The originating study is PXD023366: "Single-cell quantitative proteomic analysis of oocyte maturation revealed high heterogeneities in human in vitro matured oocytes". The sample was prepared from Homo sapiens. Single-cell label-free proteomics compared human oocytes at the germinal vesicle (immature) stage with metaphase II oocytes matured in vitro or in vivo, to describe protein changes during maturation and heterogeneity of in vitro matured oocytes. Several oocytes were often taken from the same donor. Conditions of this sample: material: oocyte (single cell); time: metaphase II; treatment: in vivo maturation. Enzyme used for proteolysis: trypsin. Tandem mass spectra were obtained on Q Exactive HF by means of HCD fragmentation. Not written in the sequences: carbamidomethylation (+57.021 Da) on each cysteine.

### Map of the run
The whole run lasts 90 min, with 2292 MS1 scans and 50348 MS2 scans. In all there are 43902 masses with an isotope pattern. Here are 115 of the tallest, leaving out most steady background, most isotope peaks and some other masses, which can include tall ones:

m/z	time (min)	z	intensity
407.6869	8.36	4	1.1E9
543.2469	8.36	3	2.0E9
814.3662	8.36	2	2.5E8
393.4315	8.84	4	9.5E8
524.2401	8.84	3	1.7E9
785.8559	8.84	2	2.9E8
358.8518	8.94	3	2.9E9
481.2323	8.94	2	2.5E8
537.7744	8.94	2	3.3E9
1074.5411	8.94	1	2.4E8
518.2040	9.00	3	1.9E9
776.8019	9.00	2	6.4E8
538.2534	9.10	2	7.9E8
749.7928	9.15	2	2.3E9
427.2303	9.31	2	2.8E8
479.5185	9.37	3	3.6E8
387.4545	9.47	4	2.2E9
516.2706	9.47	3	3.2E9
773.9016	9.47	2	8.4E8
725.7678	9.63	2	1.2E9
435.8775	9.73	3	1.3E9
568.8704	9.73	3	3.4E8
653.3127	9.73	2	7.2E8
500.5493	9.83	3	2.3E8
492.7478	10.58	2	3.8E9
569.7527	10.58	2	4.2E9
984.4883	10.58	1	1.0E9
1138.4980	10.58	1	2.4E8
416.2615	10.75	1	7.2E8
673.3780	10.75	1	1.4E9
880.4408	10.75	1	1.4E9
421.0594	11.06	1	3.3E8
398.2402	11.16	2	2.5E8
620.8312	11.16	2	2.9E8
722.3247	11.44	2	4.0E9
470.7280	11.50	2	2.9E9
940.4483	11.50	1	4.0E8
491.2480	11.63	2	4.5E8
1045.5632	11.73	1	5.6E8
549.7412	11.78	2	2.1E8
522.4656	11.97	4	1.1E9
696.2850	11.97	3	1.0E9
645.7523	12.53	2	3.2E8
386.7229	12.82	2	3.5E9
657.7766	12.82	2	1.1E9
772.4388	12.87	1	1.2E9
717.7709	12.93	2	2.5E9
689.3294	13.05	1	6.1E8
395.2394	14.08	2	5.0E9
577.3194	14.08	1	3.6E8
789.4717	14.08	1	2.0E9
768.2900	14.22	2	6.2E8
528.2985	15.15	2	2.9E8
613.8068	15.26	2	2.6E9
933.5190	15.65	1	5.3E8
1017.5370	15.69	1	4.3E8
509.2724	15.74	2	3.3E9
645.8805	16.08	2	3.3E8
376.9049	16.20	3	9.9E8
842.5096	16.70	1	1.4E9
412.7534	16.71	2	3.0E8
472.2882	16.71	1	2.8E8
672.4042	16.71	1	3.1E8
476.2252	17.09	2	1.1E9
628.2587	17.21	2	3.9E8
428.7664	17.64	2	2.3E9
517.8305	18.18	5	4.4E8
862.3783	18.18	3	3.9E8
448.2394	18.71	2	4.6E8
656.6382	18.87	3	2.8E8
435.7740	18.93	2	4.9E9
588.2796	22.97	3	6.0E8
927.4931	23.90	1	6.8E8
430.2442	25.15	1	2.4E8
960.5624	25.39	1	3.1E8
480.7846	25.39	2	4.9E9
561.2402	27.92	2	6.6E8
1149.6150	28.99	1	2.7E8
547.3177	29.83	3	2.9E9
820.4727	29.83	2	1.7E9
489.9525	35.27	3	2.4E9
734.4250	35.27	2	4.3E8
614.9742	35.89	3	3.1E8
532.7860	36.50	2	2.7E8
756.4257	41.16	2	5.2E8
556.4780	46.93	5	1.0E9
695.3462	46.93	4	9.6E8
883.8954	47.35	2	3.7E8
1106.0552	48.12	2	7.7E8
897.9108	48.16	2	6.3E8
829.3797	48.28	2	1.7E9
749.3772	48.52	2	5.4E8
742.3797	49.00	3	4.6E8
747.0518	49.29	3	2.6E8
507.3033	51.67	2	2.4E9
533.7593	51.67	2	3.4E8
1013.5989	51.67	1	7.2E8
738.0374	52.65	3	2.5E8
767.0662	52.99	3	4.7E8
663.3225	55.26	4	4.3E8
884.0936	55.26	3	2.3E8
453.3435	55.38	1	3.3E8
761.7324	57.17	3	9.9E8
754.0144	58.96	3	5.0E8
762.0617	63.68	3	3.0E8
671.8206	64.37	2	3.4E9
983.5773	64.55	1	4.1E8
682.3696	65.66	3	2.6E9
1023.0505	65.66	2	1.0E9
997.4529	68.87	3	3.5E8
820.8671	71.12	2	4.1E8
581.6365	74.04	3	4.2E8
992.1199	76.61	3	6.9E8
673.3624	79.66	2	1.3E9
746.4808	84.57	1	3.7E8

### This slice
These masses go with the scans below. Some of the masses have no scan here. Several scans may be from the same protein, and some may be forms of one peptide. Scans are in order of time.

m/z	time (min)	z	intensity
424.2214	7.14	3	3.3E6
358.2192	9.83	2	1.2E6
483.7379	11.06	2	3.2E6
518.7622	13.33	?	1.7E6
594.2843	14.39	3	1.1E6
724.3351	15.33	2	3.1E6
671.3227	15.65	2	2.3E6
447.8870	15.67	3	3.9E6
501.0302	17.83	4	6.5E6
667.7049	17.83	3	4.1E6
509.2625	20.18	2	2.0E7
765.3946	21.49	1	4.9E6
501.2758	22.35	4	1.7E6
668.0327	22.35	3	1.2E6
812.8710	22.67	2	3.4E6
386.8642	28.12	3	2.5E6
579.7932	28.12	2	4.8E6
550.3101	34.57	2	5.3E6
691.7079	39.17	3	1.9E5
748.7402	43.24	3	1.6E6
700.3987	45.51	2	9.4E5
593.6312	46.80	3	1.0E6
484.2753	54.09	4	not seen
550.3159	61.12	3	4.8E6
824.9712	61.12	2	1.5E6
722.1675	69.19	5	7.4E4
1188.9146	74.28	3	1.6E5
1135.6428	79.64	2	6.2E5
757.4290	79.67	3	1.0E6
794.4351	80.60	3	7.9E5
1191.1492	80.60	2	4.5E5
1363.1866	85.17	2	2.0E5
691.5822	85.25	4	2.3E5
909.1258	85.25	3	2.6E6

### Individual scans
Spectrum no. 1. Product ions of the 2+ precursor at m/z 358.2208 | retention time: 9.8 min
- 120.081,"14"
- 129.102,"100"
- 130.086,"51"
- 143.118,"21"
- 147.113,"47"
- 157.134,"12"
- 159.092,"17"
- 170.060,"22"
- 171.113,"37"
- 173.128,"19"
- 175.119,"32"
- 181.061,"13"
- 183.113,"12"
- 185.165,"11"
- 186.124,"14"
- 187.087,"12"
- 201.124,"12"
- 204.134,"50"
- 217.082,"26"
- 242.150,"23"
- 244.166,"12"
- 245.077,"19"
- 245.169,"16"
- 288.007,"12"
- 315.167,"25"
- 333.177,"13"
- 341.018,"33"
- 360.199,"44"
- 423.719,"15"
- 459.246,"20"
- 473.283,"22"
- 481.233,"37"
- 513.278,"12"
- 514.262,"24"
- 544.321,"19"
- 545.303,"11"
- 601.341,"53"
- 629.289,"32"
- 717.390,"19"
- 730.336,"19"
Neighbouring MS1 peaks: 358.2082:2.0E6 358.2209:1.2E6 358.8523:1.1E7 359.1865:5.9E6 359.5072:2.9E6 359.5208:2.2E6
Sequences that fit: {"LGALGGAR selected as M+1": 0.99}
From: Regulator of microtubule dynamics protein 3 (RMDN3, Q96TC7)
Ions assigned:
- 120.081,"14" none
- 129.102,"100" none
- 130.086,"51" none
- 143.118,"21" a2+
- 147.113,"47" none
- 157.134,"12" none
- 159.092,"17" none
- 170.060,"22" none
- 171.113,"37" b2+
- 173.128,"19" none
- 175.119,"32" y1+
- 181.061,"13" none
- 183.113,"12" none
- 185.165,"11" none
- 186.124,"14" none
- 187.087,"12" none
- 201.124,"12" none
- 204.134,"50" none
- 217.082,"26" none
- 242.150,"23" b3+
- 244.166,"12" none
- 245.077,"19" none
- 245.169,"16" none
- 288.007,"12" none
- 315.167,"25" none
- 333.177,"13" none
- 341.018,"33" none
- 360.199,"44" y4+
- 423.719,"15" none
- 459.246,"20" none
- 473.283,"22" y5+
- 481.233,"37" none
- 513.278,"12" none
- 514.262,"24" none
- 544.321,"19" y6+
- 545.303,"11" none
- 601.341,"53" y7+
- 629.289,"32" none
- 717.390,"19" none
- 730.336,"19" none

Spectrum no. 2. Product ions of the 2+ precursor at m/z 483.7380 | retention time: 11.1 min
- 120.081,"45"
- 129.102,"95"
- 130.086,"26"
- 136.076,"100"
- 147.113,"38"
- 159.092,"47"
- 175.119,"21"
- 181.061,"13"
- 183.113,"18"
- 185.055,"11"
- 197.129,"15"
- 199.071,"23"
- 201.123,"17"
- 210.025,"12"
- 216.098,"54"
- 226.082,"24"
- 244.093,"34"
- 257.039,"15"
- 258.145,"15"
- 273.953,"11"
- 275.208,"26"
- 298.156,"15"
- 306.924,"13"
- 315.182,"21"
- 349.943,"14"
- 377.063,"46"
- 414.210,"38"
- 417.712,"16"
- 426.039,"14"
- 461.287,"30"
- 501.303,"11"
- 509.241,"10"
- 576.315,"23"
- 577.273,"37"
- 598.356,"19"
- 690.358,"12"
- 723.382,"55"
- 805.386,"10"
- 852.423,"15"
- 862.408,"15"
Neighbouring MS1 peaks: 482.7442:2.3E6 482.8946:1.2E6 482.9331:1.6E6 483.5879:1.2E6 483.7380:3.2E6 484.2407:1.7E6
Sequences that fit: {"NEFDWKK": 0.99}
From: Epoxide hydrolase 1 (EPHX1, P07099)
Ions assigned:
- 120.081,"45" immonium F
- 129.102,"95" y1-H2O+
- 130.086,"26" y1-NH3+
- 136.076,"100" none
- 147.113,"38" y1+
- 159.092,"47" immonium W
- 175.119,"21" none
- 181.061,"13" none
- 183.113,"18" none
- 185.055,"11" none
- 197.129,"15" none
- 199.071,"23" none
- 201.123,"17" none
- 210.025,"12" none
- 216.098,"54" a2+
- 226.082,"24" b2-H2O+
- 244.093,"34" b2+
- 257.039,"15" none
- 258.145,"15" none
- 273.953,"11" none
- 275.208,"26" y2+
- 298.156,"15" none
- 306.924,"13" none
- 315.182,"21" internal-WK
- 349.943,"14" none
- 377.063,"46" none
- 414.210,"38" none
- 417.712,"16" y6-H2O++
- 426.039,"14" none
- 461.287,"30" y3+
- 501.303,"11" none
- 509.241,"10" none
- 576.315,"23" y4+
- 577.273,"37" none
- 598.356,"19" none
- 690.358,"12" none
- 723.382,"55" y5+
- 805.386,"10" none
- 852.423,"15" y6+
- 862.408,"15" none
Likely interfering peptide: RQEYLDQQLQK [z=3] - 414.210: b3+, 577.273: b4+, 690.358: b5+, 805.386: b6+

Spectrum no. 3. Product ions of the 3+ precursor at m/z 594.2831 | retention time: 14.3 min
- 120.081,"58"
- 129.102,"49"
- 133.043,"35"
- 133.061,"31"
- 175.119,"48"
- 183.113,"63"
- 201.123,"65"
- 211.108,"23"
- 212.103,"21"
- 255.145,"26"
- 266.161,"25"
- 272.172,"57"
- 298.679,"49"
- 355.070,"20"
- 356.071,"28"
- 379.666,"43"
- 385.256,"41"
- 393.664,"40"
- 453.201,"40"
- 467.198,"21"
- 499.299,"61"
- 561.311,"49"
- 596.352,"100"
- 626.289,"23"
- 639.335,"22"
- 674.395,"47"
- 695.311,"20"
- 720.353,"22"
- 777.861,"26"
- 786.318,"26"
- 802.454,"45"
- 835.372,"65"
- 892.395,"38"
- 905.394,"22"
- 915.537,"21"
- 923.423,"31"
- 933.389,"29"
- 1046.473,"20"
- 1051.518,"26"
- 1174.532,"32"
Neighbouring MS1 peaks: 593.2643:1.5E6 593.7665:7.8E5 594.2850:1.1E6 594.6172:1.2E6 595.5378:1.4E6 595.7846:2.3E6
Sequences that fit: {"EVDCCTTLQLSNGKR": 0.90}
From: NACHT, LRR and PYD domains-containing protein 11 (NLRP11, P59045)
Ions assigned:
- 120.081,"58" none
- 129.102,"49" none
- 133.043,"35" immonium C(cam)
- 133.061,"31" none
- 175.119,"48" y1+
- 183.113,"63" none
- 201.123,"65" a2+
- 211.108,"23" b2-H2O+
- 212.103,"21" none
- 255.145,"26" none
- 266.161,"25" none
- 272.172,"57" none
- 298.679,"49" none
- 355.070,"20" none
- 356.071,"28" none
- 379.666,"43" none
- 385.256,"41" none
- 393.664,"40" none
- 453.201,"40" none
- 467.198,"21" none
- 499.299,"61" none
- 561.311,"49" y5+
- 596.352,"100" none
- 626.289,"23" none
- 639.335,"22" y11++
- 674.395,"47" y6+
- 695.311,"20" none
- 720.353,"22" none
- 777.861,"26" none
- 786.318,"26" none
- 802.454,"45" y7+
- 835.372,"65" none
- 892.395,"38" none
- 905.394,"22" none
- 915.537,"21" y8+
- 923.423,"31" none
- 933.389,"29" none
- 1046.473,"20" none
- 1051.518,"26" none
- 1174.532,"32" none

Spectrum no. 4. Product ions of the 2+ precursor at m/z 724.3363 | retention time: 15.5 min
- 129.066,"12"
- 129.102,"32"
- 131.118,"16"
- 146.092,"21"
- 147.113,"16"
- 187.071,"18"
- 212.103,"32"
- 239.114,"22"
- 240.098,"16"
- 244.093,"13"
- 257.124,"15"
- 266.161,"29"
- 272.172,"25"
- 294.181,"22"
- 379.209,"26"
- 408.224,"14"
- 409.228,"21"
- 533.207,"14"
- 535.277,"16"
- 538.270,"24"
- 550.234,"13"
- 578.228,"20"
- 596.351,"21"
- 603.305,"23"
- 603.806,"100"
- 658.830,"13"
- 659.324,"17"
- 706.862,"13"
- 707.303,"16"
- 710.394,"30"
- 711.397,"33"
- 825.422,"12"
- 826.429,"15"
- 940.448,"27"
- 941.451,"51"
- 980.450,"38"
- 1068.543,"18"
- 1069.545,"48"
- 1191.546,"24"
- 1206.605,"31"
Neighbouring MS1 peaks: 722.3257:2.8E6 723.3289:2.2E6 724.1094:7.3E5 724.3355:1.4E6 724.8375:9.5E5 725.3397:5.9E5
Sequences that fit: {"QQPNPGNELCYK": 0.90}
From: Tubulin--tyrosine ligase-like protein 12 (TTLL12, Q14166)
Ions assigned:
- 129.066,"12" none
- 129.102,"32" y1-H2O+
- 131.118,"16" none
- 146.092,"21" none
- 147.113,"16" y1+
- 187.071,"18" none
- 212.103,"32" none
- 239.114,"22" b2-H2O+
- 240.098,"16" b2-NH3+
- 244.093,"13" none
- 257.124,"15" b2+
- 266.161,"29" none
- 272.172,"25" none
- 294.181,"22" none
- 379.209,"26" none
- 408.224,"14" none
- 409.228,"21" none
- 533.207,"14" none
- 535.277,"16" none
- 538.270,"24" none
- 550.234,"13" none
- 578.228,"20" none
- 596.351,"21" none
- 603.305,"23" none
- 603.806,"100" none
- 658.830,"13" none
- 659.324,"17" none
- 706.862,"13" none
- 707.303,"16" none
- 710.394,"30" none
- 711.397,"33" none
- 825.422,"12" none
- 826.429,"15" none
- 940.448,"27" none
- 941.451,"51" none
- 980.450,"38" y8+
- 1068.543,"18" none
- 1069.545,"48" none
- 1191.546,"24" y10+
- 1206.605,"31" none

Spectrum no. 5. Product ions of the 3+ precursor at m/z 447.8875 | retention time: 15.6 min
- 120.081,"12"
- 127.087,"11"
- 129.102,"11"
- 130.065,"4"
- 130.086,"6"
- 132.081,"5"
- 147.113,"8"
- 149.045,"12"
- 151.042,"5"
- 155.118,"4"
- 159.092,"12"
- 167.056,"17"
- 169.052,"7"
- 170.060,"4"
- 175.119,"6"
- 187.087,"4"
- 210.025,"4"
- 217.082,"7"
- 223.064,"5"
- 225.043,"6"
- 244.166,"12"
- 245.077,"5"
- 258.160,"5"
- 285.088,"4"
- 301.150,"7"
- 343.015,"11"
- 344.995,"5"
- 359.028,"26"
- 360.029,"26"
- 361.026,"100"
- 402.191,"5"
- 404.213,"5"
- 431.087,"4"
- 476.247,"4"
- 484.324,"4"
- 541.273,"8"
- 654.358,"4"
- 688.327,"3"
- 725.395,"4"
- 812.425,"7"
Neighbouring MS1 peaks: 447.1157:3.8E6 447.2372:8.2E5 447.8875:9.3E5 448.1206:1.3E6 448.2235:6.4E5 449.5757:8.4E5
Sequences that fit: {"VWDESALHAGEK": 0.90}
From: Transducin-like enhancer protein 7 (TLE7, A0A1W2PR48)
Ions assigned:
- 120.081,"12" none
- 127.087,"11" none
- 129.102,"11" y1-H2O+
- 130.065,"4" none
- 130.086,"6" y1-NH3+
- 132.081,"5" none
- 147.113,"8" y1+
- 149.045,"12" none
- 151.042,"5" none
- 155.118,"4" none
- 159.092,"12" immonium W
- 167.056,"17" none
- 169.052,"7" none
- 170.060,"4" none
- 175.119,"6" none
- 187.087,"4" none
- 210.025,"4" none
- 217.082,"7" none
- 223.064,"5" none
- 225.043,"6" none
- 244.166,"12" none
- 245.077,"5" none
- 258.160,"5" a2+
- 285.088,"4" none
- 301.150,"7" none
- 343.015,"11" none
- 344.995,"5" none
- 359.028,"26" none
- 360.029,"26" none
- 361.026,"100" none
- 402.191,"5" none
- 404.213,"5" y4+
- 431.087,"4" none
- 476.247,"4" none
- 484.324,"4" none
- 541.273,"8" y5+
- 654.358,"4" y6+
- 688.327,"3" none
- 725.395,"4" y7+
- 812.425,"7" y8+

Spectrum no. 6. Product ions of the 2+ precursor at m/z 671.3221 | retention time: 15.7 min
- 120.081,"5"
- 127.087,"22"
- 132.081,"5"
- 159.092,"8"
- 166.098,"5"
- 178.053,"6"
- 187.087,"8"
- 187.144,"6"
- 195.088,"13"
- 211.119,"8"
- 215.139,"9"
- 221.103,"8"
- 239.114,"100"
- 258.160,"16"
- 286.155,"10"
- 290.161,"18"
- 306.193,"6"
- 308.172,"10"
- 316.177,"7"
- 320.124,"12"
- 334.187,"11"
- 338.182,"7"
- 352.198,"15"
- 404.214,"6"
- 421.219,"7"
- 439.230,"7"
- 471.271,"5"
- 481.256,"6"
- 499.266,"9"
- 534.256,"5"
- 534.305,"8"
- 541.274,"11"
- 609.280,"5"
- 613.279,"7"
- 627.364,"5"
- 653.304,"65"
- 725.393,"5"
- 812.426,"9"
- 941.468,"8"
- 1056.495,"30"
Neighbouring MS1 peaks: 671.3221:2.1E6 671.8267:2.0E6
The same neutral mass as scan 5, at another charge and at about the same time. Shared peaks include that scan's y4+, y5+, y7+ and y8+.
Sequences that fit: {"VWDESALHAGEK": 0.90}
From: Transducin-like enhancer protein 7 (TLE7, A0A1W2PR48)
Ions assigned:
- 120.081,"5" none
- 127.087,"22" none
- 132.081,"5" none
- 159.092,"8" immonium W
- 166.098,"5" none
- 178.053,"6" none
- 187.087,"8" none
- 187.144,"6" none
- 195.088,"13" none
- 211.119,"8" none
- 215.139,"9" none
- 221.103,"8" none
- 239.114,"100" none
- 258.160,"16" a2+
- 286.155,"10" b2+
- 290.161,"18" none
- 306.193,"6" none
- 308.172,"10" none
- 316.177,"7" none
- 320.124,"12" none
- 334.187,"11" none
- 338.182,"7" none
- 352.198,"15" none
- 404.214,"6" y4+
- 421.219,"7" none
- 439.230,"7" none
- 471.271,"5" none
- 481.256,"6" none
- 499.266,"9" none
- 534.256,"5" none
- 534.305,"8" none
- 541.274,"11" y5+
- 609.280,"5" none
- 613.279,"7" y11-NH3++
- 627.364,"5" none
- 653.304,"65" none
- 725.393,"5" y7+
- 812.426,"9" y8+
- 941.468,"8" y9+
- 1056.495,"30" y10+

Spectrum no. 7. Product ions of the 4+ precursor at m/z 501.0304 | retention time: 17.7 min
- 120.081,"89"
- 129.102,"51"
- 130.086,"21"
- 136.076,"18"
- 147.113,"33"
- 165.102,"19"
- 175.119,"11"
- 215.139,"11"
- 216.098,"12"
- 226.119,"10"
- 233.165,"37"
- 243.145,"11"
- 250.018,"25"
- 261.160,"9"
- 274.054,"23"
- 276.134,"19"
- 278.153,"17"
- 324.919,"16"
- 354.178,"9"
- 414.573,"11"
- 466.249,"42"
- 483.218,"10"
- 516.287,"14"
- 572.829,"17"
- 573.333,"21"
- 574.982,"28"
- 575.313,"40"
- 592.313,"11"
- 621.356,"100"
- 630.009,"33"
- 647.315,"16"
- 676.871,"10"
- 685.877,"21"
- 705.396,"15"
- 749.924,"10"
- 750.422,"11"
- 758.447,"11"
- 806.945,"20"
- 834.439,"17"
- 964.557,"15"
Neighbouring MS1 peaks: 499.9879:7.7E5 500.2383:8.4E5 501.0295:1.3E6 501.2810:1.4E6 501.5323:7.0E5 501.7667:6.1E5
Sequences that fit: {"IFQNKEPLIRPTASQMK": 0.99}
From: NACHT, LRR and PYD domains-containing protein 11 (NLRP11, P59045)
Ions assigned:
- 120.081,"89" immonium F
- 129.102,"51" y1-H2O+
- 130.086,"21" y1-NH3+
- 136.076,"18" none
- 147.113,"33" y1+
- 165.102,"19" none
- 175.119,"11" none
- 215.139,"11" none
- 216.098,"12" internal-SQ
- 226.119,"10" none
- 233.165,"37" a2+
- 243.145,"11" internal-NK
- 250.018,"25" none
- 261.160,"9" b2+
- 274.054,"23" none
- 276.134,"19" internal-FQ
- 278.153,"17" y2+
- 324.919,"16" none
- 354.178,"9" none
- 414.573,"11" y11+++
- 466.249,"42" none
- 483.218,"10" none
- 516.287,"14" y9++
- 572.829,"17" y10++
- 573.333,"21" y10++ iso1
- 574.982,"28" none
- 575.313,"40" none
- 592.313,"11" none
- 621.356,"100" y11++
- 630.009,"33" y16+++
- 647.315,"16" y6-H2O+
- 676.871,"10" y12-H2O++
- 685.877,"21" y12++
- 705.396,"15" none
- 749.924,"10" y13++
- 750.422,"11" y13++ iso1
- 758.447,"11" none
- 806.945,"20" y14++
- 834.439,"17" none
- 964.557,"15" none

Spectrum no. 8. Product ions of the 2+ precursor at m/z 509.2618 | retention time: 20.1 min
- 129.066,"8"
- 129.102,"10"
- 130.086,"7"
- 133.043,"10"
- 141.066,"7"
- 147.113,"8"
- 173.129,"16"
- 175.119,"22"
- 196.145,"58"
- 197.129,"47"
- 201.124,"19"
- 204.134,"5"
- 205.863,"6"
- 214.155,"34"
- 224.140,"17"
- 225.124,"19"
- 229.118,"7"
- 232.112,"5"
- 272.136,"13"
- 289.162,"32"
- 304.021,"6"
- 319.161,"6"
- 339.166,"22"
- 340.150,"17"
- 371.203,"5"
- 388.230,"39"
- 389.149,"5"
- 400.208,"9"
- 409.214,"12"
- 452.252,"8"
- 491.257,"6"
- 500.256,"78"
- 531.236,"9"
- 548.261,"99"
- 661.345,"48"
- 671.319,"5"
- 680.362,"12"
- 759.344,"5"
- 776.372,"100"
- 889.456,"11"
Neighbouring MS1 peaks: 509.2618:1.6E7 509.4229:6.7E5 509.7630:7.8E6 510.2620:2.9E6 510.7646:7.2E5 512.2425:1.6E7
Sequences that fit: {"QLDLCVNR": 0.99}
From: NACHT, LRR and PYD domains-containing protein 11 (NLRP11, P59045)
Ions assigned:
- 129.066,"8" none
- 129.102,"10" none
- 130.086,"7" none
- 133.043,"10" immonium C(cam)
- 141.066,"7" none
- 147.113,"8" none
- 173.129,"16" none
- 175.119,"22" y1+
- 196.145,"58" none
- 197.129,"47" none
- 201.124,"19" internal-LD-CO
- 204.134,"5" none
- 205.863,"6" none
- 214.155,"34" a2+
- 224.140,"17" b2-H2O+
- 225.124,"19" b2-NH3+
- 229.118,"7" internal-LD
- 232.112,"5" none
- 272.136,"13" y2-NH3+
- 289.162,"32" y2+
- 304.021,"6" none
- 319.161,"6" none
- 339.166,"22" b3-H2O+
- 340.150,"17" b3-NH3+
- 371.203,"5" y3-NH3+
- 388.230,"39" y3+
- 389.149,"5" internal-DLC
- 400.208,"9" none
- 409.214,"12" none
- 452.252,"8" b4-H2O+
- 491.257,"6" none
- 500.256,"78" p-H2O++
- 531.236,"9" y4-NH3+
- 548.261,"99" y4+
- 661.345,"48" y5+
- 671.319,"5" none
- 680.362,"12" none
- 759.344,"5" y6-NH3+
- 776.372,"100" y6+
- 889.456,"11" y7+

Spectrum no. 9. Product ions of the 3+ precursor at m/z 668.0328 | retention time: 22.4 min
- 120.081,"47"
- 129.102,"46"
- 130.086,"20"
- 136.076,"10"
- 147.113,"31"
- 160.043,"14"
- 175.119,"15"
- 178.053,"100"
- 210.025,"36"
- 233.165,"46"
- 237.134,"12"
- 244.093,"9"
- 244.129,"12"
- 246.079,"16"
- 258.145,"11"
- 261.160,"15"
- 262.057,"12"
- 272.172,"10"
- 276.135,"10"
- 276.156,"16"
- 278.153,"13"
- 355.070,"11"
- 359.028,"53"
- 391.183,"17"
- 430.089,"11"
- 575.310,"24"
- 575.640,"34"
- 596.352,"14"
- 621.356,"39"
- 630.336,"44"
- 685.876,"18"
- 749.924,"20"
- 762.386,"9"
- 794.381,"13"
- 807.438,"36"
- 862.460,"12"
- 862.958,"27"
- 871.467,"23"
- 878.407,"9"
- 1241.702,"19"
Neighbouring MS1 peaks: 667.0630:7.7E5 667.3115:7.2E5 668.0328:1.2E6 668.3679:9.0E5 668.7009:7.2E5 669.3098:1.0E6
Compared with scan 7, this peptide measures about 0.98 Da heavier. Shared peaks include scan 7's b2+, y1+, y2+, y11++, y12++ and y13++. Moved by the same mass, divided by the ion's charge: that scan's y14++ to 807.438, y16+++ to 630.336.
Sequences that fit: {"IFQN(deam)KEPLIRPTASQMK": 0.98}
From: NACHT, LRR and PYD domains-containing protein 11 (NLRP11, P59045)
Ions assigned:
- 120.081,"47" immonium F
- 129.102,"46" y1-H2O+
- 130.086,"20" y1-NH3+
- 136.076,"10" none
- 147.113,"31" y1+
- 160.043,"14" none
- 175.119,"15" none
- 178.053,"100" none
- 210.025,"36" none
- 233.165,"46" a2+
- 237.134,"12" none
- 244.093,"9" internal-QN(deam)
- 244.129,"12" internal-N(deam)K
- 246.079,"16" none
- 258.145,"11" internal-KE
- 261.160,"15" b2+
- 262.057,"12" none
- 272.172,"10" none
- 276.135,"10" internal-FQ
- 276.156,"16" none
- 278.153,"13" y2+
- 355.070,"11" none
- 359.028,"53" none
- 391.183,"17" none
- 430.089,"11" none
- 575.310,"24" none
- 575.640,"34" none
- 596.352,"14" none
- 621.356,"39" y11++
- 630.336,"44" y16+++
- 685.876,"18" y12++
- 749.924,"20" y13++
- 762.386,"9" y7+
- 794.381,"13" none
- 807.438,"36" y14++
- 862.460,"12" y15-H2O++
- 862.958,"27" none
- 871.467,"23" y15++
- 878.407,"9" none
- 1241.702,"19" y11+

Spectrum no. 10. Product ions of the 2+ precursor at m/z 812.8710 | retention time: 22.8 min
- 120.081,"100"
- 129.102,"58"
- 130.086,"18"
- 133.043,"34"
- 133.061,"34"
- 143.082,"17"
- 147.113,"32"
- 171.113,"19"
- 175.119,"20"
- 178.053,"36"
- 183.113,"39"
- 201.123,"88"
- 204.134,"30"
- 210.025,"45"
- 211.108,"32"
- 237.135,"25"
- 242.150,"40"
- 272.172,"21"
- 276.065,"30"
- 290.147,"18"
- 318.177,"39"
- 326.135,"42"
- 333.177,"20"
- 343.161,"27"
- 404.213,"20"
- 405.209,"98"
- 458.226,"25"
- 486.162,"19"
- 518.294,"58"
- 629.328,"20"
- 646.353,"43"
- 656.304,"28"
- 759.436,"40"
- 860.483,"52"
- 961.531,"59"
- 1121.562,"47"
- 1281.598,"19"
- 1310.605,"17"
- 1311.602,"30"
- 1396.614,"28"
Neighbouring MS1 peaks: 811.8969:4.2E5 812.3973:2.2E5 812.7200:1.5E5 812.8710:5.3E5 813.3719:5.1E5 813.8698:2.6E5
Against scan 3, this peptide measures about 156.10 Da lighter. Shifted by that mass: scan 3's y5+ to 405.209 (y4+ here), y6+ to 518.294 (y5+ here), y7+ to 646.353 (y6+ here), y8+ to 759.436 (y7+ here).
Sequences that fit: {"EVDCCTTLQLSNGK": 0.99}
From: NACHT, LRR and PYD domains-containing protein 11 (NLRP11, P59045)
Ions assigned:
- 120.081,"100" none
- 129.102,"58" y1-H2O+
- 130.086,"18" y1-NH3+
- 133.043,"34" immonium C(cam)
- 133.061,"34" none
- 143.082,"17" none
- 147.113,"32" y1+
- 171.113,"19" none
- 175.119,"20" none
- 178.053,"36" none
- 183.113,"39" none
- 201.123,"88" a2+
- 204.134,"30" y2+
- 210.025,"45" none
- 211.108,"32" b2-H2O+
- 237.135,"25" none
- 242.150,"40" internal-LQ
- 272.172,"21" none
- 276.065,"30" internal-DC
- 290.147,"18" none
- 318.177,"39" y3+
- 326.135,"42" b3-H2O+
- 333.177,"20" none
- 343.161,"27" none
- 404.213,"20" none
- 405.209,"98" y4+
- 458.226,"25" none
- 486.162,"19" b4-H2O+
- 518.294,"58" y5+
- 629.328,"20" y6-NH3+
- 646.353,"43" y6+
- 656.304,"28" none
- 759.436,"40" y7+
- 860.483,"52" y8+
- 961.531,"59" y9+
- 1121.562,"47" y10+
- 1281.598,"19" y11+
- 1310.605,"17" none
- 1311.602,"30" none
- 1396.614,"28" y12+

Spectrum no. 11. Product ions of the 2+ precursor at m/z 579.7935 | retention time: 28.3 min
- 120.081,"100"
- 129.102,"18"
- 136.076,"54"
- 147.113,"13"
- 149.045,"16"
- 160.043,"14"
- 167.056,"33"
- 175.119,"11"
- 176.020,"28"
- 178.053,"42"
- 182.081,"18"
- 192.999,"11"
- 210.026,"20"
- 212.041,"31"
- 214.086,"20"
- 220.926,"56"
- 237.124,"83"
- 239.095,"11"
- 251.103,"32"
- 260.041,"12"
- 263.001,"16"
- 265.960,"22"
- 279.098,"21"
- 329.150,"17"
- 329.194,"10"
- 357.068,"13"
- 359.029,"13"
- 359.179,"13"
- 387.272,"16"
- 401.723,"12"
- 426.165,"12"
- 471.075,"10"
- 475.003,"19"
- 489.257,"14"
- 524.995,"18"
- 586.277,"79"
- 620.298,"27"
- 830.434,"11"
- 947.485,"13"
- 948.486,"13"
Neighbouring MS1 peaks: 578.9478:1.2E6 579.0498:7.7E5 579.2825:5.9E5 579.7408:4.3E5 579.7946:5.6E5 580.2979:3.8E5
Sequences that fit: {"LTHHMPLFY": 0.85}
From: NACHT, LRR and PYD domains-containing protein 11 (NLRP11, P59045)
Ions assigned:
- 120.081,"100" immonium F
- 129.102,"18" none
- 136.076,"54" immonium Y
- 147.113,"13" none
- 149.045,"16" none
- 160.043,"14" none
- 167.056,"33" none
- 175.119,"11" none
- 176.020,"28" none
- 178.053,"42" none
- 182.081,"18" y1+
- 192.999,"11" none
- 210.026,"20" none
- 212.041,"31" none
- 214.086,"20" none
- 220.926,"56" none
- 237.124,"83" none
- 239.095,"11" none
- 251.103,"32" none
- 260.041,"12" none
- 263.001,"16" none
- 265.960,"22" none
- 279.098,"21" none
- 329.150,"17" y2+
- 329.194,"10" none
- 357.068,"13" none
- 359.029,"13" none
- 359.179,"13" b6++
- 387.272,"16" none
- 401.723,"12" none
- 426.165,"12" none
- 471.075,"10" none
- 475.003,"19" none
- 489.257,"14" b4+
- 524.995,"18" none
- 586.277,"79" none
- 620.298,"27" b5+
- 830.434,"11" b7+
- 947.485,"13" none
- 948.486,"13" none

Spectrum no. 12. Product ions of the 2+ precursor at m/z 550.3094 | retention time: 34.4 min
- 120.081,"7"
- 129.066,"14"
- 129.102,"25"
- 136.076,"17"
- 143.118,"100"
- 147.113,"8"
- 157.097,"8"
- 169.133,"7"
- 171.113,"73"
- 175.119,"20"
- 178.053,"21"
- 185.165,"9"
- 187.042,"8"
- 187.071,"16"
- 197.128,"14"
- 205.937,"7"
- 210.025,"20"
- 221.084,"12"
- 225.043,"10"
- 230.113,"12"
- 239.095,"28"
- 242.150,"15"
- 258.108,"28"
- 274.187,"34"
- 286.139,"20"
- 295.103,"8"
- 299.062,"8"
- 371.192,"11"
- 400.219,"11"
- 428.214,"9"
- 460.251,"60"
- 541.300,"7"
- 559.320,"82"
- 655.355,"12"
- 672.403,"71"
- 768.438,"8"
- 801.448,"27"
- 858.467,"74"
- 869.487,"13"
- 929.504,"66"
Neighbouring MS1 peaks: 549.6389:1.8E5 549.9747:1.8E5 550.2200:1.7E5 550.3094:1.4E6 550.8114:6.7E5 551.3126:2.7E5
Sequences that fit: {"GLAGEIVGEVR": 0.99}
From: Regulator of microtubule dynamics protein 3 (RMDN3, Q96TC7)
Ions assigned:
- 120.081,"7" none
- 129.066,"14" internal-AG
- 129.102,"25" internal-VG-CO
- 136.076,"17" none
- 143.118,"100" a2+
- 147.113,"8" none
- 157.097,"8" internal-VG
- 169.133,"7" none
- 171.113,"73" b2+
- 175.119,"20" y1+
- 178.053,"21" none
- 185.165,"9" none
- 187.042,"8" none
- 187.071,"16" internal-GE
- 197.128,"14" none
- 205.937,"7" none
- 210.025,"20" none
- 221.084,"12" none
- 225.043,"10" none
- 230.113,"12" none
- 239.095,"28" none
- 242.150,"15" b3+
- 258.108,"28" internal-AGE
- 274.187,"34" y2+
- 286.139,"20" internal-VGE
- 295.103,"8" none
- 299.062,"8" none
- 371.192,"11" internal-LAGE
- 400.219,"11" a5+
- 428.214,"9" b5+
- 460.251,"60" y4+
- 541.300,"7" b6+
- 559.320,"82" y5+
- 655.355,"12" none
- 672.403,"71" y6+
- 768.438,"8" none
- 801.448,"27" y7+
- 858.467,"74" y8+
- 869.487,"13" none
- 929.504,"66" y9+

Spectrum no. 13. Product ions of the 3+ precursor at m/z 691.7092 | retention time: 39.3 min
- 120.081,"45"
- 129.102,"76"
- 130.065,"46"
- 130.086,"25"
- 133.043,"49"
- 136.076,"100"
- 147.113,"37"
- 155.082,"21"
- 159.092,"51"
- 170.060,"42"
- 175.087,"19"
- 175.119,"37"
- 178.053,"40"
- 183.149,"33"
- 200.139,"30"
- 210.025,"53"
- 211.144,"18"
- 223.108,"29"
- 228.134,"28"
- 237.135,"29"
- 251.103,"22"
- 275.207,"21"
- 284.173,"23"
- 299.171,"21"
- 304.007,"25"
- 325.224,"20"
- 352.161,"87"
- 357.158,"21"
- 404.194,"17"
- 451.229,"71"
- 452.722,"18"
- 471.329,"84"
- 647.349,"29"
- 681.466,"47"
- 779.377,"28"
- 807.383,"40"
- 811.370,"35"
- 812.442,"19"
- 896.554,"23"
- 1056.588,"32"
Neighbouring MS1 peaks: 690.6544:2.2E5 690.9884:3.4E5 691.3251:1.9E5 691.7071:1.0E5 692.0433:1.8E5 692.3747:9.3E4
Sequences that fit: {"DVHVPVCPLCNTPIPVKK": 0.99}
From: AN1-type zinc finger protein 2A (ZFAND2A, Q8N6M9)
Ions assigned:
- 120.081,"45" none
- 129.102,"76" y1-H2O+
- 130.065,"46" none
- 130.086,"25" y1-NH3+
- 133.043,"49" immonium C(cam)
- 136.076,"100" none
- 147.113,"37" y1+
- 155.082,"21" none
- 159.092,"51" none
- 170.060,"42" none
- 175.087,"19" none
- 175.119,"37" none
- 178.053,"40" none
- 183.149,"33" none
- 200.139,"30" none
- 210.025,"53" none
- 211.144,"18" none
- 223.108,"29" none
- 228.134,"28" none
- 237.135,"29" none
- 251.103,"22" none
- 275.207,"21" y2+
- 284.173,"23" none
- 299.171,"21" none
- 304.007,"25" none
- 325.224,"20" internal-PVK
- 352.161,"87" b3+
- 357.158,"21" internal-PVC
- 404.194,"17" b7++
- 451.229,"71" b4+
- 452.722,"18" b8++
- 471.329,"84" y4+
- 647.349,"29" b6+
- 681.466,"47" y6+
- 779.377,"28" none
- 807.383,"40" b7+
- 811.370,"35" none
- 812.442,"19" none
- 896.554,"23" y8+
- 1056.588,"32" y9+

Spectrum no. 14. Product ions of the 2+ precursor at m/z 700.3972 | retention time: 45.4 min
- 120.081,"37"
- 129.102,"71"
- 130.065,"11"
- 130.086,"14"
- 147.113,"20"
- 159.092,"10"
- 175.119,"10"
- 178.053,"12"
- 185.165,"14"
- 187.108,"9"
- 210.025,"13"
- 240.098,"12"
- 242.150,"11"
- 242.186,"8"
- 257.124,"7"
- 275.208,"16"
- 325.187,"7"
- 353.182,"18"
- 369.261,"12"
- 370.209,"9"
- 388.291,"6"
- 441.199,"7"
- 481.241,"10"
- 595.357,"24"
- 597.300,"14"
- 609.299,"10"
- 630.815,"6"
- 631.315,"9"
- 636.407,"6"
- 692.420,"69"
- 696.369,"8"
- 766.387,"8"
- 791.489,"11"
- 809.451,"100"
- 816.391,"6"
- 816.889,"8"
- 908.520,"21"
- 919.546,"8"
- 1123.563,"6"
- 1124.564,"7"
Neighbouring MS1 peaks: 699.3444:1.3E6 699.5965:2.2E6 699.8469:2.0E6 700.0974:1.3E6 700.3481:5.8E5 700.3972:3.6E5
Sequences that fit: {"(pyro)-QQLQQVPGLLHR": 0.99}
From: Tubulin--tyrosine ligase-like protein 12 (TTLL12, Q14166)
Ions assigned:
- 120.081,"37" none
- 129.102,"71" none
- 130.065,"11" none
- 130.086,"14" none
- 147.113,"20" none
- 159.092,"10" none
- 175.119,"10" y1+
- 178.053,"12" none
- 185.165,"14" none
- 187.108,"9" none
- 210.025,"13" none
- 240.098,"12" b2+
- 242.150,"11" none
- 242.186,"8" none
- 257.124,"7" none
- 275.208,"16" none
- 325.187,"7" a3+
- 353.182,"18" b3+
- 369.261,"12" none
- 370.209,"9" internal-QLQ
- 388.291,"6" none
- 441.199,"7" none
- 481.241,"10" b4+
- 595.357,"24" none
- 597.300,"14" none
- 609.299,"10" b5+
- 630.815,"6" none
- 631.315,"9" none
- 636.407,"6" none
- 692.420,"69" y6+
- 696.369,"8" none
- 766.387,"8" none
- 791.489,"11" y7+
- 809.451,"100" none
- 816.391,"6" none
- 816.889,"8" none
- 908.520,"21" none
- 919.546,"8" y8+
- 1123.563,"6" none
- 1124.564,"7" none

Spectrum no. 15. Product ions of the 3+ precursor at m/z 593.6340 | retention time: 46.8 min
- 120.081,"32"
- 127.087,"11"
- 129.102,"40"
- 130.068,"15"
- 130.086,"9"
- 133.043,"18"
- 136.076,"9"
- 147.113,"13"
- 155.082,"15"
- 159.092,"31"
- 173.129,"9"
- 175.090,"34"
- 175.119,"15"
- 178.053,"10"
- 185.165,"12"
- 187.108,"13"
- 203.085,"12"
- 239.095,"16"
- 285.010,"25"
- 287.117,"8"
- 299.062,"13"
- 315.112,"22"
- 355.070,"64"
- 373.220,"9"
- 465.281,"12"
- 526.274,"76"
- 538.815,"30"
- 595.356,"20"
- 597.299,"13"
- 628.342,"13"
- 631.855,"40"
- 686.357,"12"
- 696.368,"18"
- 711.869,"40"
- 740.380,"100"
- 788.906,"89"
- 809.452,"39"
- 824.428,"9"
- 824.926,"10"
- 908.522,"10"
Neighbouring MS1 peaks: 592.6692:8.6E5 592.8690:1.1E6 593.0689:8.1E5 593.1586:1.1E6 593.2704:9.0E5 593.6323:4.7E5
Sequences that fit: {"MAPGCWFLISSRPTR": 0.99}
From: NACHT, LRR and PYD domains-containing protein 11 (NLRP11, P59045)
Ions assigned:
- 120.081,"32" immonium F
- 127.087,"11" internal-PG-CO
- 129.102,"40" none
- 130.068,"15" none
- 130.086,"9" none
- 133.043,"18" immonium C(cam)
- 136.076,"9" none
- 147.113,"13" none
- 155.082,"15" internal-PG
- 159.092,"31" immonium W
- 173.129,"9" none
- 175.090,"34" a2+
- 175.119,"15" y1+
- 178.053,"10" none
- 185.165,"12" none
- 187.108,"13" none
- 203.085,"12" b2+
- 239.095,"16" none
- 285.010,"25" none
- 287.117,"8" none
- 299.062,"13" none
- 315.112,"22" internal-PGC
- 355.070,"64" none
- 373.220,"9" y3+
- 465.281,"12" y8++
- 526.274,"76" y13+++
- 538.815,"30" y9++
- 595.356,"20" none
- 597.299,"13" none
- 628.342,"13" none
- 631.855,"40" y10++
- 686.357,"12" y6-NH3+
- 696.368,"18" none
- 711.869,"40" y11++
- 740.380,"100" y12++
- 788.906,"89" y13++
- 809.452,"39" none
- 824.428,"9" y14++
- 824.926,"10" y14++ iso1
- 908.522,"10" none

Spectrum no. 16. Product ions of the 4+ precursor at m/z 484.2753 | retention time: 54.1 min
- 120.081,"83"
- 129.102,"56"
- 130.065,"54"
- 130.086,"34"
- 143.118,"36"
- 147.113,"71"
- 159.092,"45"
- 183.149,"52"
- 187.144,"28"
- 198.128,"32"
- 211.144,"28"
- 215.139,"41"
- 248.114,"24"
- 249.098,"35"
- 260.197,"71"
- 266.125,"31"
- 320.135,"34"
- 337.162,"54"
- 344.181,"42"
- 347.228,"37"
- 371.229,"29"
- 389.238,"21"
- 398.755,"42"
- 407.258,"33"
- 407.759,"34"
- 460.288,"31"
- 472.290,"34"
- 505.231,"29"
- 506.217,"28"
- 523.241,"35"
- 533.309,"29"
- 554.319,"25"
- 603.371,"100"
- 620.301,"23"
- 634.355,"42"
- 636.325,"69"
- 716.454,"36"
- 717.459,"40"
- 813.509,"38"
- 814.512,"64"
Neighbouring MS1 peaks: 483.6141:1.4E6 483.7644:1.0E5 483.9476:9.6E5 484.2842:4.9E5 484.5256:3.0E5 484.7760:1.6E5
Sequences that fit: {"ERKPSLIFLSETWSLK": 0.90}
From: NACHT, LRR and PYD domains-containing protein 11 (NLRP11, P59045)
Ions assigned:
- 120.081,"83" immonium F
- 129.102,"56" y1-H2O+
- 130.065,"54" none
- 130.086,"34" y1-NH3+
- 143.118,"36" none
- 147.113,"71" y1+
- 159.092,"45" immonium W
- 183.149,"52" none
- 187.144,"28" none
- 198.128,"32" none
- 211.144,"28" none
- 215.139,"41" none
- 248.114,"24" none
- 249.098,"35" none
- 260.197,"71" y2+
- 266.125,"31" none
- 320.135,"34" none
- 337.162,"54" none
- 344.181,"42" none
- 347.228,"37" y3+
- 371.229,"29" none
- 389.238,"21" none
- 398.755,"42" none
- 407.258,"33" none
- 407.759,"34" none
- 460.288,"31" none
- 472.290,"34" none
- 505.231,"29" none
- 506.217,"28" none
- 523.241,"35" none
- 533.309,"29" y4+
- 554.319,"25" none
- 603.371,"100" none
- 620.301,"23" none
- 634.355,"42" y5+
- 636.325,"69" none
- 716.454,"36" none
- 717.459,"40" none
- 813.509,"38" none
- 814.512,"64" none
Likely interfering peptide: QHAWLPLTIEIK [z=3] - 266.125: b2+, 337.162: b3+, 389.238: y3+, 523.241: b4+, 603.371: y5+, 636.325: b5+, 716.454: y6+, 813.509: y7+

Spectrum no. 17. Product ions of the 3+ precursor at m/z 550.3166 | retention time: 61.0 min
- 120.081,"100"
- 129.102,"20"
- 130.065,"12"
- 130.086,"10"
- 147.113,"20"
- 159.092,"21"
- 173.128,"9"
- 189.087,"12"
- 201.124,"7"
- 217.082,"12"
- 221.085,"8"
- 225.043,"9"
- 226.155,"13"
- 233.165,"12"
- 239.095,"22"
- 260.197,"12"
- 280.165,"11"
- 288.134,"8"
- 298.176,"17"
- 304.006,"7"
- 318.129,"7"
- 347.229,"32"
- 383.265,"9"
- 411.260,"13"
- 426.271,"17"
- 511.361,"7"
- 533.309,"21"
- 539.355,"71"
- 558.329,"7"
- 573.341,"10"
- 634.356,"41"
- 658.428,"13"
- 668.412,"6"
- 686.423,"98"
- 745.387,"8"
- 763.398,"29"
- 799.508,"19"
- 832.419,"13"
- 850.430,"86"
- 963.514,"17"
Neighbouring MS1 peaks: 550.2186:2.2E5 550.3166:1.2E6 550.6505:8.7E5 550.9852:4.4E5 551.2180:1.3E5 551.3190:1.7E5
Compared with scan 16, this peptide measures about 285.14 Da lighter. The peaks in common include scan 16's y1+, y2+, y3+, y4+ and y5+.
Sequences that fit: {"KPSLIFLSETWSLK": 0.99}
From: NACHT, LRR and PYD domains-containing protein 11 (NLRP11, P59045)
Ions assigned:
- 120.081,"100" immonium F
- 129.102,"20" y1-H2O+
- 130.065,"12" none
- 130.086,"10" y1-NH3+
- 147.113,"20" y1+
- 159.092,"21" immonium W
- 173.128,"9" internal-SL-CO
- 189.087,"12" internal-SE-CO
- 201.124,"7" internal-SL
- 217.082,"12" internal-SE
- 221.085,"8" none
- 225.043,"9" none
- 226.155,"13" b2+
- 233.165,"12" none
- 239.095,"22" none
- 260.197,"12" y2+
- 280.165,"11" internal-PSL-H2O
- 288.134,"8" internal-TW
- 298.176,"17" internal-PSL
- 304.006,"7" none
- 318.129,"7" internal-SET
- 347.229,"32" y3+
- 383.265,"9" none
- 411.260,"13" internal-PSLI
- 426.271,"17" b4+
- 511.361,"7" a5+
- 533.309,"21" y4+
- 539.355,"71" b5+
- 558.329,"7" internal-PSLIF
- 573.341,"10" none
- 634.356,"41" y5+
- 658.428,"13" a6+
- 668.412,"6" b6-H2O+
- 686.423,"98" b6+
- 745.387,"8" y6-H2O+
- 763.398,"29" y6+
- 799.508,"19" b7+
- 832.419,"13" y7-H2O+
- 850.430,"86" y7+
- 963.514,"17" y8+

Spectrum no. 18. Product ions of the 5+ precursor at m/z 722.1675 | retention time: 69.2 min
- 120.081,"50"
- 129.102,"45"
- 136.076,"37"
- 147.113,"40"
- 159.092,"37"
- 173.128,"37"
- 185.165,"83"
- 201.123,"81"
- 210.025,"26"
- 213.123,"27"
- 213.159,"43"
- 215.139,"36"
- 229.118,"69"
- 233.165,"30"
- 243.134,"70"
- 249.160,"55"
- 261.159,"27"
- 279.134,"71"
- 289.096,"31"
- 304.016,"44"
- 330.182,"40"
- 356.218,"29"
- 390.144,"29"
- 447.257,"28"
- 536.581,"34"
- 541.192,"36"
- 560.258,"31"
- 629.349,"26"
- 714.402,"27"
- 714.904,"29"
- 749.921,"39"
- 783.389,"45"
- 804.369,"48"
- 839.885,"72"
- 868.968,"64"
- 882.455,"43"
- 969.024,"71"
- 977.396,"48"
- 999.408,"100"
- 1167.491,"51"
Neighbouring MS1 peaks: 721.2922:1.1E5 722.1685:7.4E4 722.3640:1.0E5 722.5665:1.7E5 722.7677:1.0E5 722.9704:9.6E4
Sequences that fit: {"CQTPTDLHAHFLADALTSEAGLTANQYHLGLLK": 0.90}
From: NACHT, LRR and PYD domains-containing protein 11 (NLRP11, P59045)
Ions assigned:
- 120.081,"50" immonium F
- 129.102,"45" y1-H2O+
- 136.076,"37" immonium Y
- 147.113,"40" y1+
- 159.092,"37" none
- 173.128,"37" none
- 185.165,"83" none
- 201.123,"81" none
- 210.025,"26" none
- 213.123,"27" none
- 213.159,"43" none
- 215.139,"36" none
- 229.118,"69" none
- 233.165,"30" none
- 243.134,"70" none
- 249.160,"55" none
- 261.159,"27" none
- 279.134,"71" none
- 289.096,"31" b2+
- 304.016,"44" none
- 330.182,"40" none
- 356.218,"29" none
- 390.144,"29" b3+
- 447.257,"28" none
- 536.581,"34" b14+++
- 541.192,"36" none
- 560.258,"31" b15+++
- 629.349,"26" y11++
- 714.402,"27" y13++
- 714.904,"29" y13++ iso1
- 749.921,"39" y14++
- 783.389,"45" none
- 804.369,"48" b14++
- 839.885,"72" b15++
- 868.968,"64" none
- 882.455,"43" none
- 969.024,"71" none
- 977.396,"48" none
- 999.408,"100" none
- 1167.491,"51" none

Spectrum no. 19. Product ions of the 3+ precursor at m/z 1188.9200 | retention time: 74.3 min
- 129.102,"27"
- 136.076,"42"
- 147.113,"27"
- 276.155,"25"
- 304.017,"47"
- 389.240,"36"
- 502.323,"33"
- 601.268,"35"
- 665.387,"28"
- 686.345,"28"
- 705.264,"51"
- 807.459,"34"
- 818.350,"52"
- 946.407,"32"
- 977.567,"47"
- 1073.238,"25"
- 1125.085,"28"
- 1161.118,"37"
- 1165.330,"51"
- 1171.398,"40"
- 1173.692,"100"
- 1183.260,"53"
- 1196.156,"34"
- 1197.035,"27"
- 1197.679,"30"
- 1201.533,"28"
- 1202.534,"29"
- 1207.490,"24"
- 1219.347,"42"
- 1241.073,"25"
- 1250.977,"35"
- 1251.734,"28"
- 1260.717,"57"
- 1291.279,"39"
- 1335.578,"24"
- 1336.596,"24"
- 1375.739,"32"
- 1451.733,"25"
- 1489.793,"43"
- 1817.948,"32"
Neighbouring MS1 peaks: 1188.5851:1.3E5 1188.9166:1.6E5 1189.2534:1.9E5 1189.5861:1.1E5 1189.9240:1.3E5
Sequences that fit: {"ESGYMHIQCTKPDTVGSALNDSPVGLAAYILEK": 0.99}
From: Epoxide hydrolase 1 (EPHX1, P07099)
Ions assigned:
- 129.102,"27" y1-H2O+
- 136.076,"42" immonium Y
- 147.113,"27" y1+
- 276.155,"25" y2+
- 304.017,"47" none
- 389.240,"36" y3+
- 502.323,"33" y4+
- 601.268,"35" none
- 665.387,"28" y5+
- 686.345,"28" none
- 705.264,"51" b6+
- 807.459,"34" y7+
- 818.350,"52" b7+
- 946.407,"32" b8+
- 977.567,"47" y9+
- 1073.238,"25" none
- 1125.085,"28" none
- 1161.118,"37" none
- 1165.330,"51" none
- 1171.398,"40" none
- 1173.692,"100" y11+
- 1183.260,"53" none
- 1196.156,"34" none
- 1197.035,"27" none
- 1197.679,"30" none
- 1201.533,"28" none
- 1202.534,"29" none
- 1207.490,"24" b10+
- 1219.347,"42" none
- 1241.073,"25" none
- 1250.977,"35" none
- 1251.734,"28" none
- 1260.717,"57" y12+
- 1291.279,"39" none
- 1335.578,"24" b11+
- 1336.596,"24" none
- 1375.739,"32" y13+
- 1451.733,"25" none
- 1489.793,"43" y14+
- 1817.948,"32" y18+

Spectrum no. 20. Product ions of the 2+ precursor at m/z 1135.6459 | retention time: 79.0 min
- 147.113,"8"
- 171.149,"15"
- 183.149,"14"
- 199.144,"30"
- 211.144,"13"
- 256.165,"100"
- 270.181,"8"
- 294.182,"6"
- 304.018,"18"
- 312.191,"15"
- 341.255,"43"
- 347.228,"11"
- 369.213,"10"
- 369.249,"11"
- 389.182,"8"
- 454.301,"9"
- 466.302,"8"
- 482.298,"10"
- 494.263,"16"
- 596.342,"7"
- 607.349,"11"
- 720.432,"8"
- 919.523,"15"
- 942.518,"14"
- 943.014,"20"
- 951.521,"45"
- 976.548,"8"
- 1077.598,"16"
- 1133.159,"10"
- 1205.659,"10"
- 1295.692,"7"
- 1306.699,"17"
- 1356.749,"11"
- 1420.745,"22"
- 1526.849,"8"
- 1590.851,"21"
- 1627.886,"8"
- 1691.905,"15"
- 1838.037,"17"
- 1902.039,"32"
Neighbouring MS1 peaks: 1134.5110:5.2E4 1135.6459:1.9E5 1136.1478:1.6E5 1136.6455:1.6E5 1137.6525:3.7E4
Sequences that fit: {"VVGLPLTGLNTQTQQLLM(ox)TVK": 0.99}
From: NACHT, LRR and PYD domains-containing protein 11 (NLRP11, P59045)
Ions assigned:
- 147.113,"8" y1+
- 171.149,"15" a2+
- 183.149,"14" internal-LP-CO
- 199.144,"30" b2+
- 211.144,"13" internal-LP
- 256.165,"100" b3+
- 270.181,"8" internal-VGL
- 294.182,"6" internal-PLT-H2O
- 304.018,"18" none
- 312.191,"15" internal-PLT
- 341.255,"43" a4+
- 347.228,"11" y3+
- 369.213,"10" internal-PLTG
- 369.249,"11" b4+
- 389.182,"8" none
- 454.301,"9" none
- 466.302,"8" b5+
- 482.298,"10" internal-PLTGL
- 494.263,"16" y4+
- 596.342,"7" internal-PLTGLN
- 607.349,"11" y5+
- 720.432,"8" y6+
- 919.523,"15" y17-CH4SO++
- 942.518,"14" y17-H2O++
- 943.014,"20" y17-NH3++
- 951.521,"45" y17++
- 976.548,"8" y8+
- 1077.598,"16" y9+
- 1133.159,"10" none
- 1205.659,"10" y10+
- 1295.692,"7" none
- 1306.699,"17" y11+
- 1356.749,"11" y12-CH4SO+
- 1420.745,"22" y12+
- 1526.849,"8" y14-CH4SO+
- 1590.851,"21" y14+
- 1627.886,"8" none
- 1691.905,"15" y15+
- 1838.037,"17" y17-CH4SO+
- 1902.039,"32" y17+

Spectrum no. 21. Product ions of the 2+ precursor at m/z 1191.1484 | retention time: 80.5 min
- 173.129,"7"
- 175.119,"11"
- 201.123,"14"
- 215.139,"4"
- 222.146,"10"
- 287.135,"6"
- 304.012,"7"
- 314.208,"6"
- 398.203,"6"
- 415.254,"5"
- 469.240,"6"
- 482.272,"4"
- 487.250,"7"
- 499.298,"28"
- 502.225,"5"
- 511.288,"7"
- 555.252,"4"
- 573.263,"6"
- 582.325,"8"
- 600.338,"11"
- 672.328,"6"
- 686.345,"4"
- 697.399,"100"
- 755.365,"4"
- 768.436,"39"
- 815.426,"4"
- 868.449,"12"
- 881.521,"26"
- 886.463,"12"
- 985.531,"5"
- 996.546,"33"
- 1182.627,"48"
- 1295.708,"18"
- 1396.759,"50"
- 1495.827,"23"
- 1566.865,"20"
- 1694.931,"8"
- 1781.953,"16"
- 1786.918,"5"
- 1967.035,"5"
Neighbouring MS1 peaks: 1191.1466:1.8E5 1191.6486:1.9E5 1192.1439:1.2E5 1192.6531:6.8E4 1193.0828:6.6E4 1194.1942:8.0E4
Sequences that fit: {"SLITGGASQAVTLWDLAPTPQVR": 0.99}
From: Transducin-like enhancer protein 7 (TLE7, A0A1W2PR48)
Ions assigned:
- 173.129,"7" a2+
- 175.119,"11" y1+
- 201.123,"14" b2+
- 215.139,"4" internal-IT
- 222.146,"10" none
- 287.135,"6" internal-ASQ
- 304.012,"7" none
- 314.208,"6" b3+
- 398.203,"6" none
- 415.254,"5" b4+
- 469.240,"6" none
- 482.272,"4" y4-NH3+
- 487.250,"7" none
- 499.298,"28" y4+
- 502.225,"5" none
- 511.288,"7" b6-H2O+
- 555.252,"4" none
- 573.263,"6" none
- 582.325,"8" b7-H2O+
- 600.338,"11" b7+
- 672.328,"6" none
- 686.345,"4" none
- 697.399,"100" y6+
- 755.365,"4" none
- 768.436,"39" y7+
- 815.426,"4" b9+
- 868.449,"12" b10-H2O+
- 881.521,"26" y8+
- 886.463,"12" b10+
- 985.531,"5" b11+
- 996.546,"33" y9+
- 1182.627,"48" y10+
- 1295.708,"18" y11+
- 1396.759,"50" y12+
- 1495.827,"23" y13+
- 1566.865,"20" y14+
- 1694.931,"8" y15+
- 1781.953,"16" b18+
- 1786.918,"5" none
- 1967.035,"5" y19+

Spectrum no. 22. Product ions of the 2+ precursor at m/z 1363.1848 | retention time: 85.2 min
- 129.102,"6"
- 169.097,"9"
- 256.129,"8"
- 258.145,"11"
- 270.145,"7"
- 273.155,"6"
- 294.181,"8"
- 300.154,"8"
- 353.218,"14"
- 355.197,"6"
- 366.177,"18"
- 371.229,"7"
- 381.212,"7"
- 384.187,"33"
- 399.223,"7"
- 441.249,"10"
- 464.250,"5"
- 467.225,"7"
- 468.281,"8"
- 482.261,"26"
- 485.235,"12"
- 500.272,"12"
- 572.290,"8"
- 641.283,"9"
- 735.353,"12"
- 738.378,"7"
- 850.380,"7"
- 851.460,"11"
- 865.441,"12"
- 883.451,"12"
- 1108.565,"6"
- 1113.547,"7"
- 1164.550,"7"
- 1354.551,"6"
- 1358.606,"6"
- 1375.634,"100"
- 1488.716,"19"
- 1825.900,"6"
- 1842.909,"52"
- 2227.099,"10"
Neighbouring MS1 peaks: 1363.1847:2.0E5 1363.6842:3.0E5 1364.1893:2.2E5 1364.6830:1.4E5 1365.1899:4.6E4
Sequences that fit: {"EIGVTPASQPGSIIPNSNLDYMFFK": 0.99}
From: NACHT, LRR and PYD domains-containing protein 11 (NLRP11, P59045)
Ions assigned:
- 129.102,"6" y1-H2O+
- 169.097,"9" internal-PA
- 256.129,"8" internal-PAS
- 258.145,"11" internal-GVT
- 270.145,"7" internal-TPA
- 273.155,"6" none
- 294.181,"8" y2+
- 300.154,"8" b3+
- 353.218,"14" none
- 355.197,"6" internal-GVTP
- 366.177,"18" none
- 371.229,"7" a4+
- 381.212,"7" b4-H2O+
- 384.187,"33" internal-PASQ
- 399.223,"7" b4+
- 441.249,"10" y3+
- 464.250,"5" none
- 467.225,"7" none
- 468.281,"8" internal-PGSII
- 482.261,"26" b5-H2O+
- 485.235,"12" none
- 500.272,"12" b5+
- 572.290,"8" y4+
- 641.283,"9" none
- 735.353,"12" y5+
- 738.378,"7" none
- 850.380,"7" y6+
- 851.460,"11" none
- 865.441,"12" b9-H2O+
- 883.451,"12" b9+
- 1108.565,"6" none
- 1113.547,"7" y20++
- 1164.550,"7" none
- 1354.551,"6" none
- 1358.606,"6" y11-NH3+
- 1375.634,"100" y11+
- 1488.716,"19" y12+
- 1825.900,"6" none
- 1842.909,"52" y16+
- 2227.099,"10" none

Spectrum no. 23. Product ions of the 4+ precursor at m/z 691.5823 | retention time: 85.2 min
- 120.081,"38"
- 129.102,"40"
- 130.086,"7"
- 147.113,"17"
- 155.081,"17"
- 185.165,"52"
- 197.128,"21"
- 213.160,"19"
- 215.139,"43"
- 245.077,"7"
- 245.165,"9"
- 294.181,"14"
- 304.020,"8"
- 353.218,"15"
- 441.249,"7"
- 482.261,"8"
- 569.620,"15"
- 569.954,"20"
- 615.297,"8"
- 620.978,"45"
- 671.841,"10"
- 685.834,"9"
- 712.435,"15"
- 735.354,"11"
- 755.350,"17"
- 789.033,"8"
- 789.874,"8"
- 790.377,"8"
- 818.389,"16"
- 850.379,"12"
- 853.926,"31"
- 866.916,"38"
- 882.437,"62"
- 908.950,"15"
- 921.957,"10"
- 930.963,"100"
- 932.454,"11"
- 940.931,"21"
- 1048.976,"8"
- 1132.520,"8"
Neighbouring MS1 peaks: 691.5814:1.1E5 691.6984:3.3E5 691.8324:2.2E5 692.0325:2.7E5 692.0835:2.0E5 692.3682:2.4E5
Sequences that fit: {"EIGVTPASQPGSIIPNSNLDYMFFK, carrying a calcium ion in place of two protons (+37.947 Da) at an undetermined site": 0.40}
From: NACHT, LRR and PYD domains-containing protein 11 (NLRP11, P59045), if the peptide is right
Ions assigned:
- 120.081,"38" immonium F
- 129.102,"40" y1-H2O+
- 130.086,"7" y1-NH3+
- 147.113,"17" y1+
- 155.081,"17" none
- 185.165,"52" none
- 197.128,"21" none
- 213.160,"19" none
- 215.139,"43" a2+
- 245.077,"7" none
- 245.165,"9" none
- 294.181,"14" y2+
- 304.020,"8" none
- 353.218,"15" none
- 441.249,"7" y3+
- 482.261,"8" b5-H2O+
- 569.620,"15" none
- 569.954,"20" none
- 615.297,"8" none
- 620.978,"45" none
- 671.841,"10" none
- 685.834,"9" none
- 712.435,"15" none
- 735.354,"11" y5+
- 755.350,"17" none
- 789.033,"8" none
- 789.874,"8" none
- 790.377,"8" none
- 818.389,"16" none
- 850.379,"12" none
- 853.926,"31" none
- 866.916,"38" none
- 882.437,"62" none
- 908.950,"15" none
- 921.957,"10" none
- 930.963,"100" none
- 932.454,"11" none
- 940.931,"21" y16++
- 1048.976,"8" none
- 1132.520,"8" y20++

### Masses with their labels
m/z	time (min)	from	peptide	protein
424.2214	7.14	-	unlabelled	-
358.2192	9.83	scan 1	LGALGGAR selected as M+1	RMDN3
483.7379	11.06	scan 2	NEFDWKK	EPHX1
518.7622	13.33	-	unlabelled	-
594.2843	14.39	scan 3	EVDCCTTLQLSNGKR	NLRP11
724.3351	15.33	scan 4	QQPNPGNELCYK	TTLL12
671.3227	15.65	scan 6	VWDESALHAGEK	TLE7
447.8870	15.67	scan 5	VWDESALHAGEK	TLE7
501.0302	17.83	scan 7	IFQNKEPLIRPTASQMK	NLRP11
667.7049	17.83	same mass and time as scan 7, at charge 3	IFQNKEPLIRPTASQMK	NLRP11
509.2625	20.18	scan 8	QLDLCVNR	NLRP11
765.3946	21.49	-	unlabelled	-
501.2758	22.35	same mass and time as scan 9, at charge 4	IFQN(deam)KEPLIRPTASQMK	NLRP11
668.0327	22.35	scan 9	IFQN(deam)KEPLIRPTASQMK	NLRP11
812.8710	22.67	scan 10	EVDCCTTLQLSNGK	NLRP11
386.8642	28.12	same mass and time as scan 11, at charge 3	LTHHMPLFY	NLRP11
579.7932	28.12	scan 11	LTHHMPLFY	NLRP11
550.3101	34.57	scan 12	GLAGEIVGEVR	RMDN3
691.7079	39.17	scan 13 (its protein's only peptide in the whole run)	DVHVPVCPLCNTPIPVKK	ZFAND2A (rests on one peptide)
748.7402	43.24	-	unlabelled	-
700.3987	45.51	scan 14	(pyro)-QQLQQVPGLLHR	TTLL12
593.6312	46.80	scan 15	MAPGCWFLISSRPTR	NLRP11
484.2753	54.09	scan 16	ERKPSLIFLSETWSLK	NLRP11
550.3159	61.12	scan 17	KPSLIFLSETWSLK	NLRP11
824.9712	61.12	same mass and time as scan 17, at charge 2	KPSLIFLSETWSLK	NLRP11
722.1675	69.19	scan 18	CQTPTDLHAHFLADALTSEAGLTANQYHLGLLK	NLRP11
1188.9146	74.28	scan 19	ESGYMHIQCTKPDTVGSALNDSPVGLAAYILEK	EPHX1
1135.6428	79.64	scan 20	VVGLPLTGLNTQTQQLLM(ox)TVK	NLRP11
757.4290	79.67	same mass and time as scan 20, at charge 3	VVGLPLTGLNTQTQQLLM(ox)TVK	NLRP11
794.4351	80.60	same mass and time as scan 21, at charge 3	SLITGGASQAVTLWDLAPTPQVR	TLE7
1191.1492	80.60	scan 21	SLITGGASQAVTLWDLAPTPQVR	TLE7
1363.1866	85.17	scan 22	EIGVTPASQPGSIIPNSNLDYMFFK	NLRP11
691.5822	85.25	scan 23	EIGVTPASQPGSIIPNSNLDYMFFK plus a calcium ion in place of two protons (+37.947 Da), site not determined (only a guess)	NLRP11, if the peptide is right
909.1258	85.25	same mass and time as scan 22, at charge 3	EIGVTPASQPGSIIPNSNLDYMFFK	NLRP11

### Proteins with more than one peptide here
- Scans 1 and 12: 2 peptides of Regulator of microtubule dynamics protein 3 (RMDN3, Q96TC7). These scans cover residues 4-11 and 117-127 of its 470 residues.
- Scans 2 and 19: 2 peptides of Epoxide hydrolase 1 (EPHX1, P07099). These scans cover residues 99-105 and 296-328 of its 455 residues.
- Scans 3, 7, 8, 9, 10, 11, 15, 16, 17, 18, 20 and 22: 11 peptides of NACHT, LRR and PYD domains-containing protein 11 (NLRP11, P59045). These scans cover residues 267-281, 291-305, 363-395, 539-547, 601-617, 807-814, 950-986 and 990-1014 of its 1033 residues. Scan 23 may belong here too.
- Scans 4 and 14: 2 peptides of Tubulin--tyrosine ligase-like protein 12 (TTLL12, Q14166). These scans cover residues 89-100 and 133-144 of its 644 residues.
- Scans 5, 6 and 21: 2 peptides of Transducin-like enhancer protein 7 (TLE7, A0A1W2PR48). These scans cover residues 183-194 and 220-242 of its 441 residues.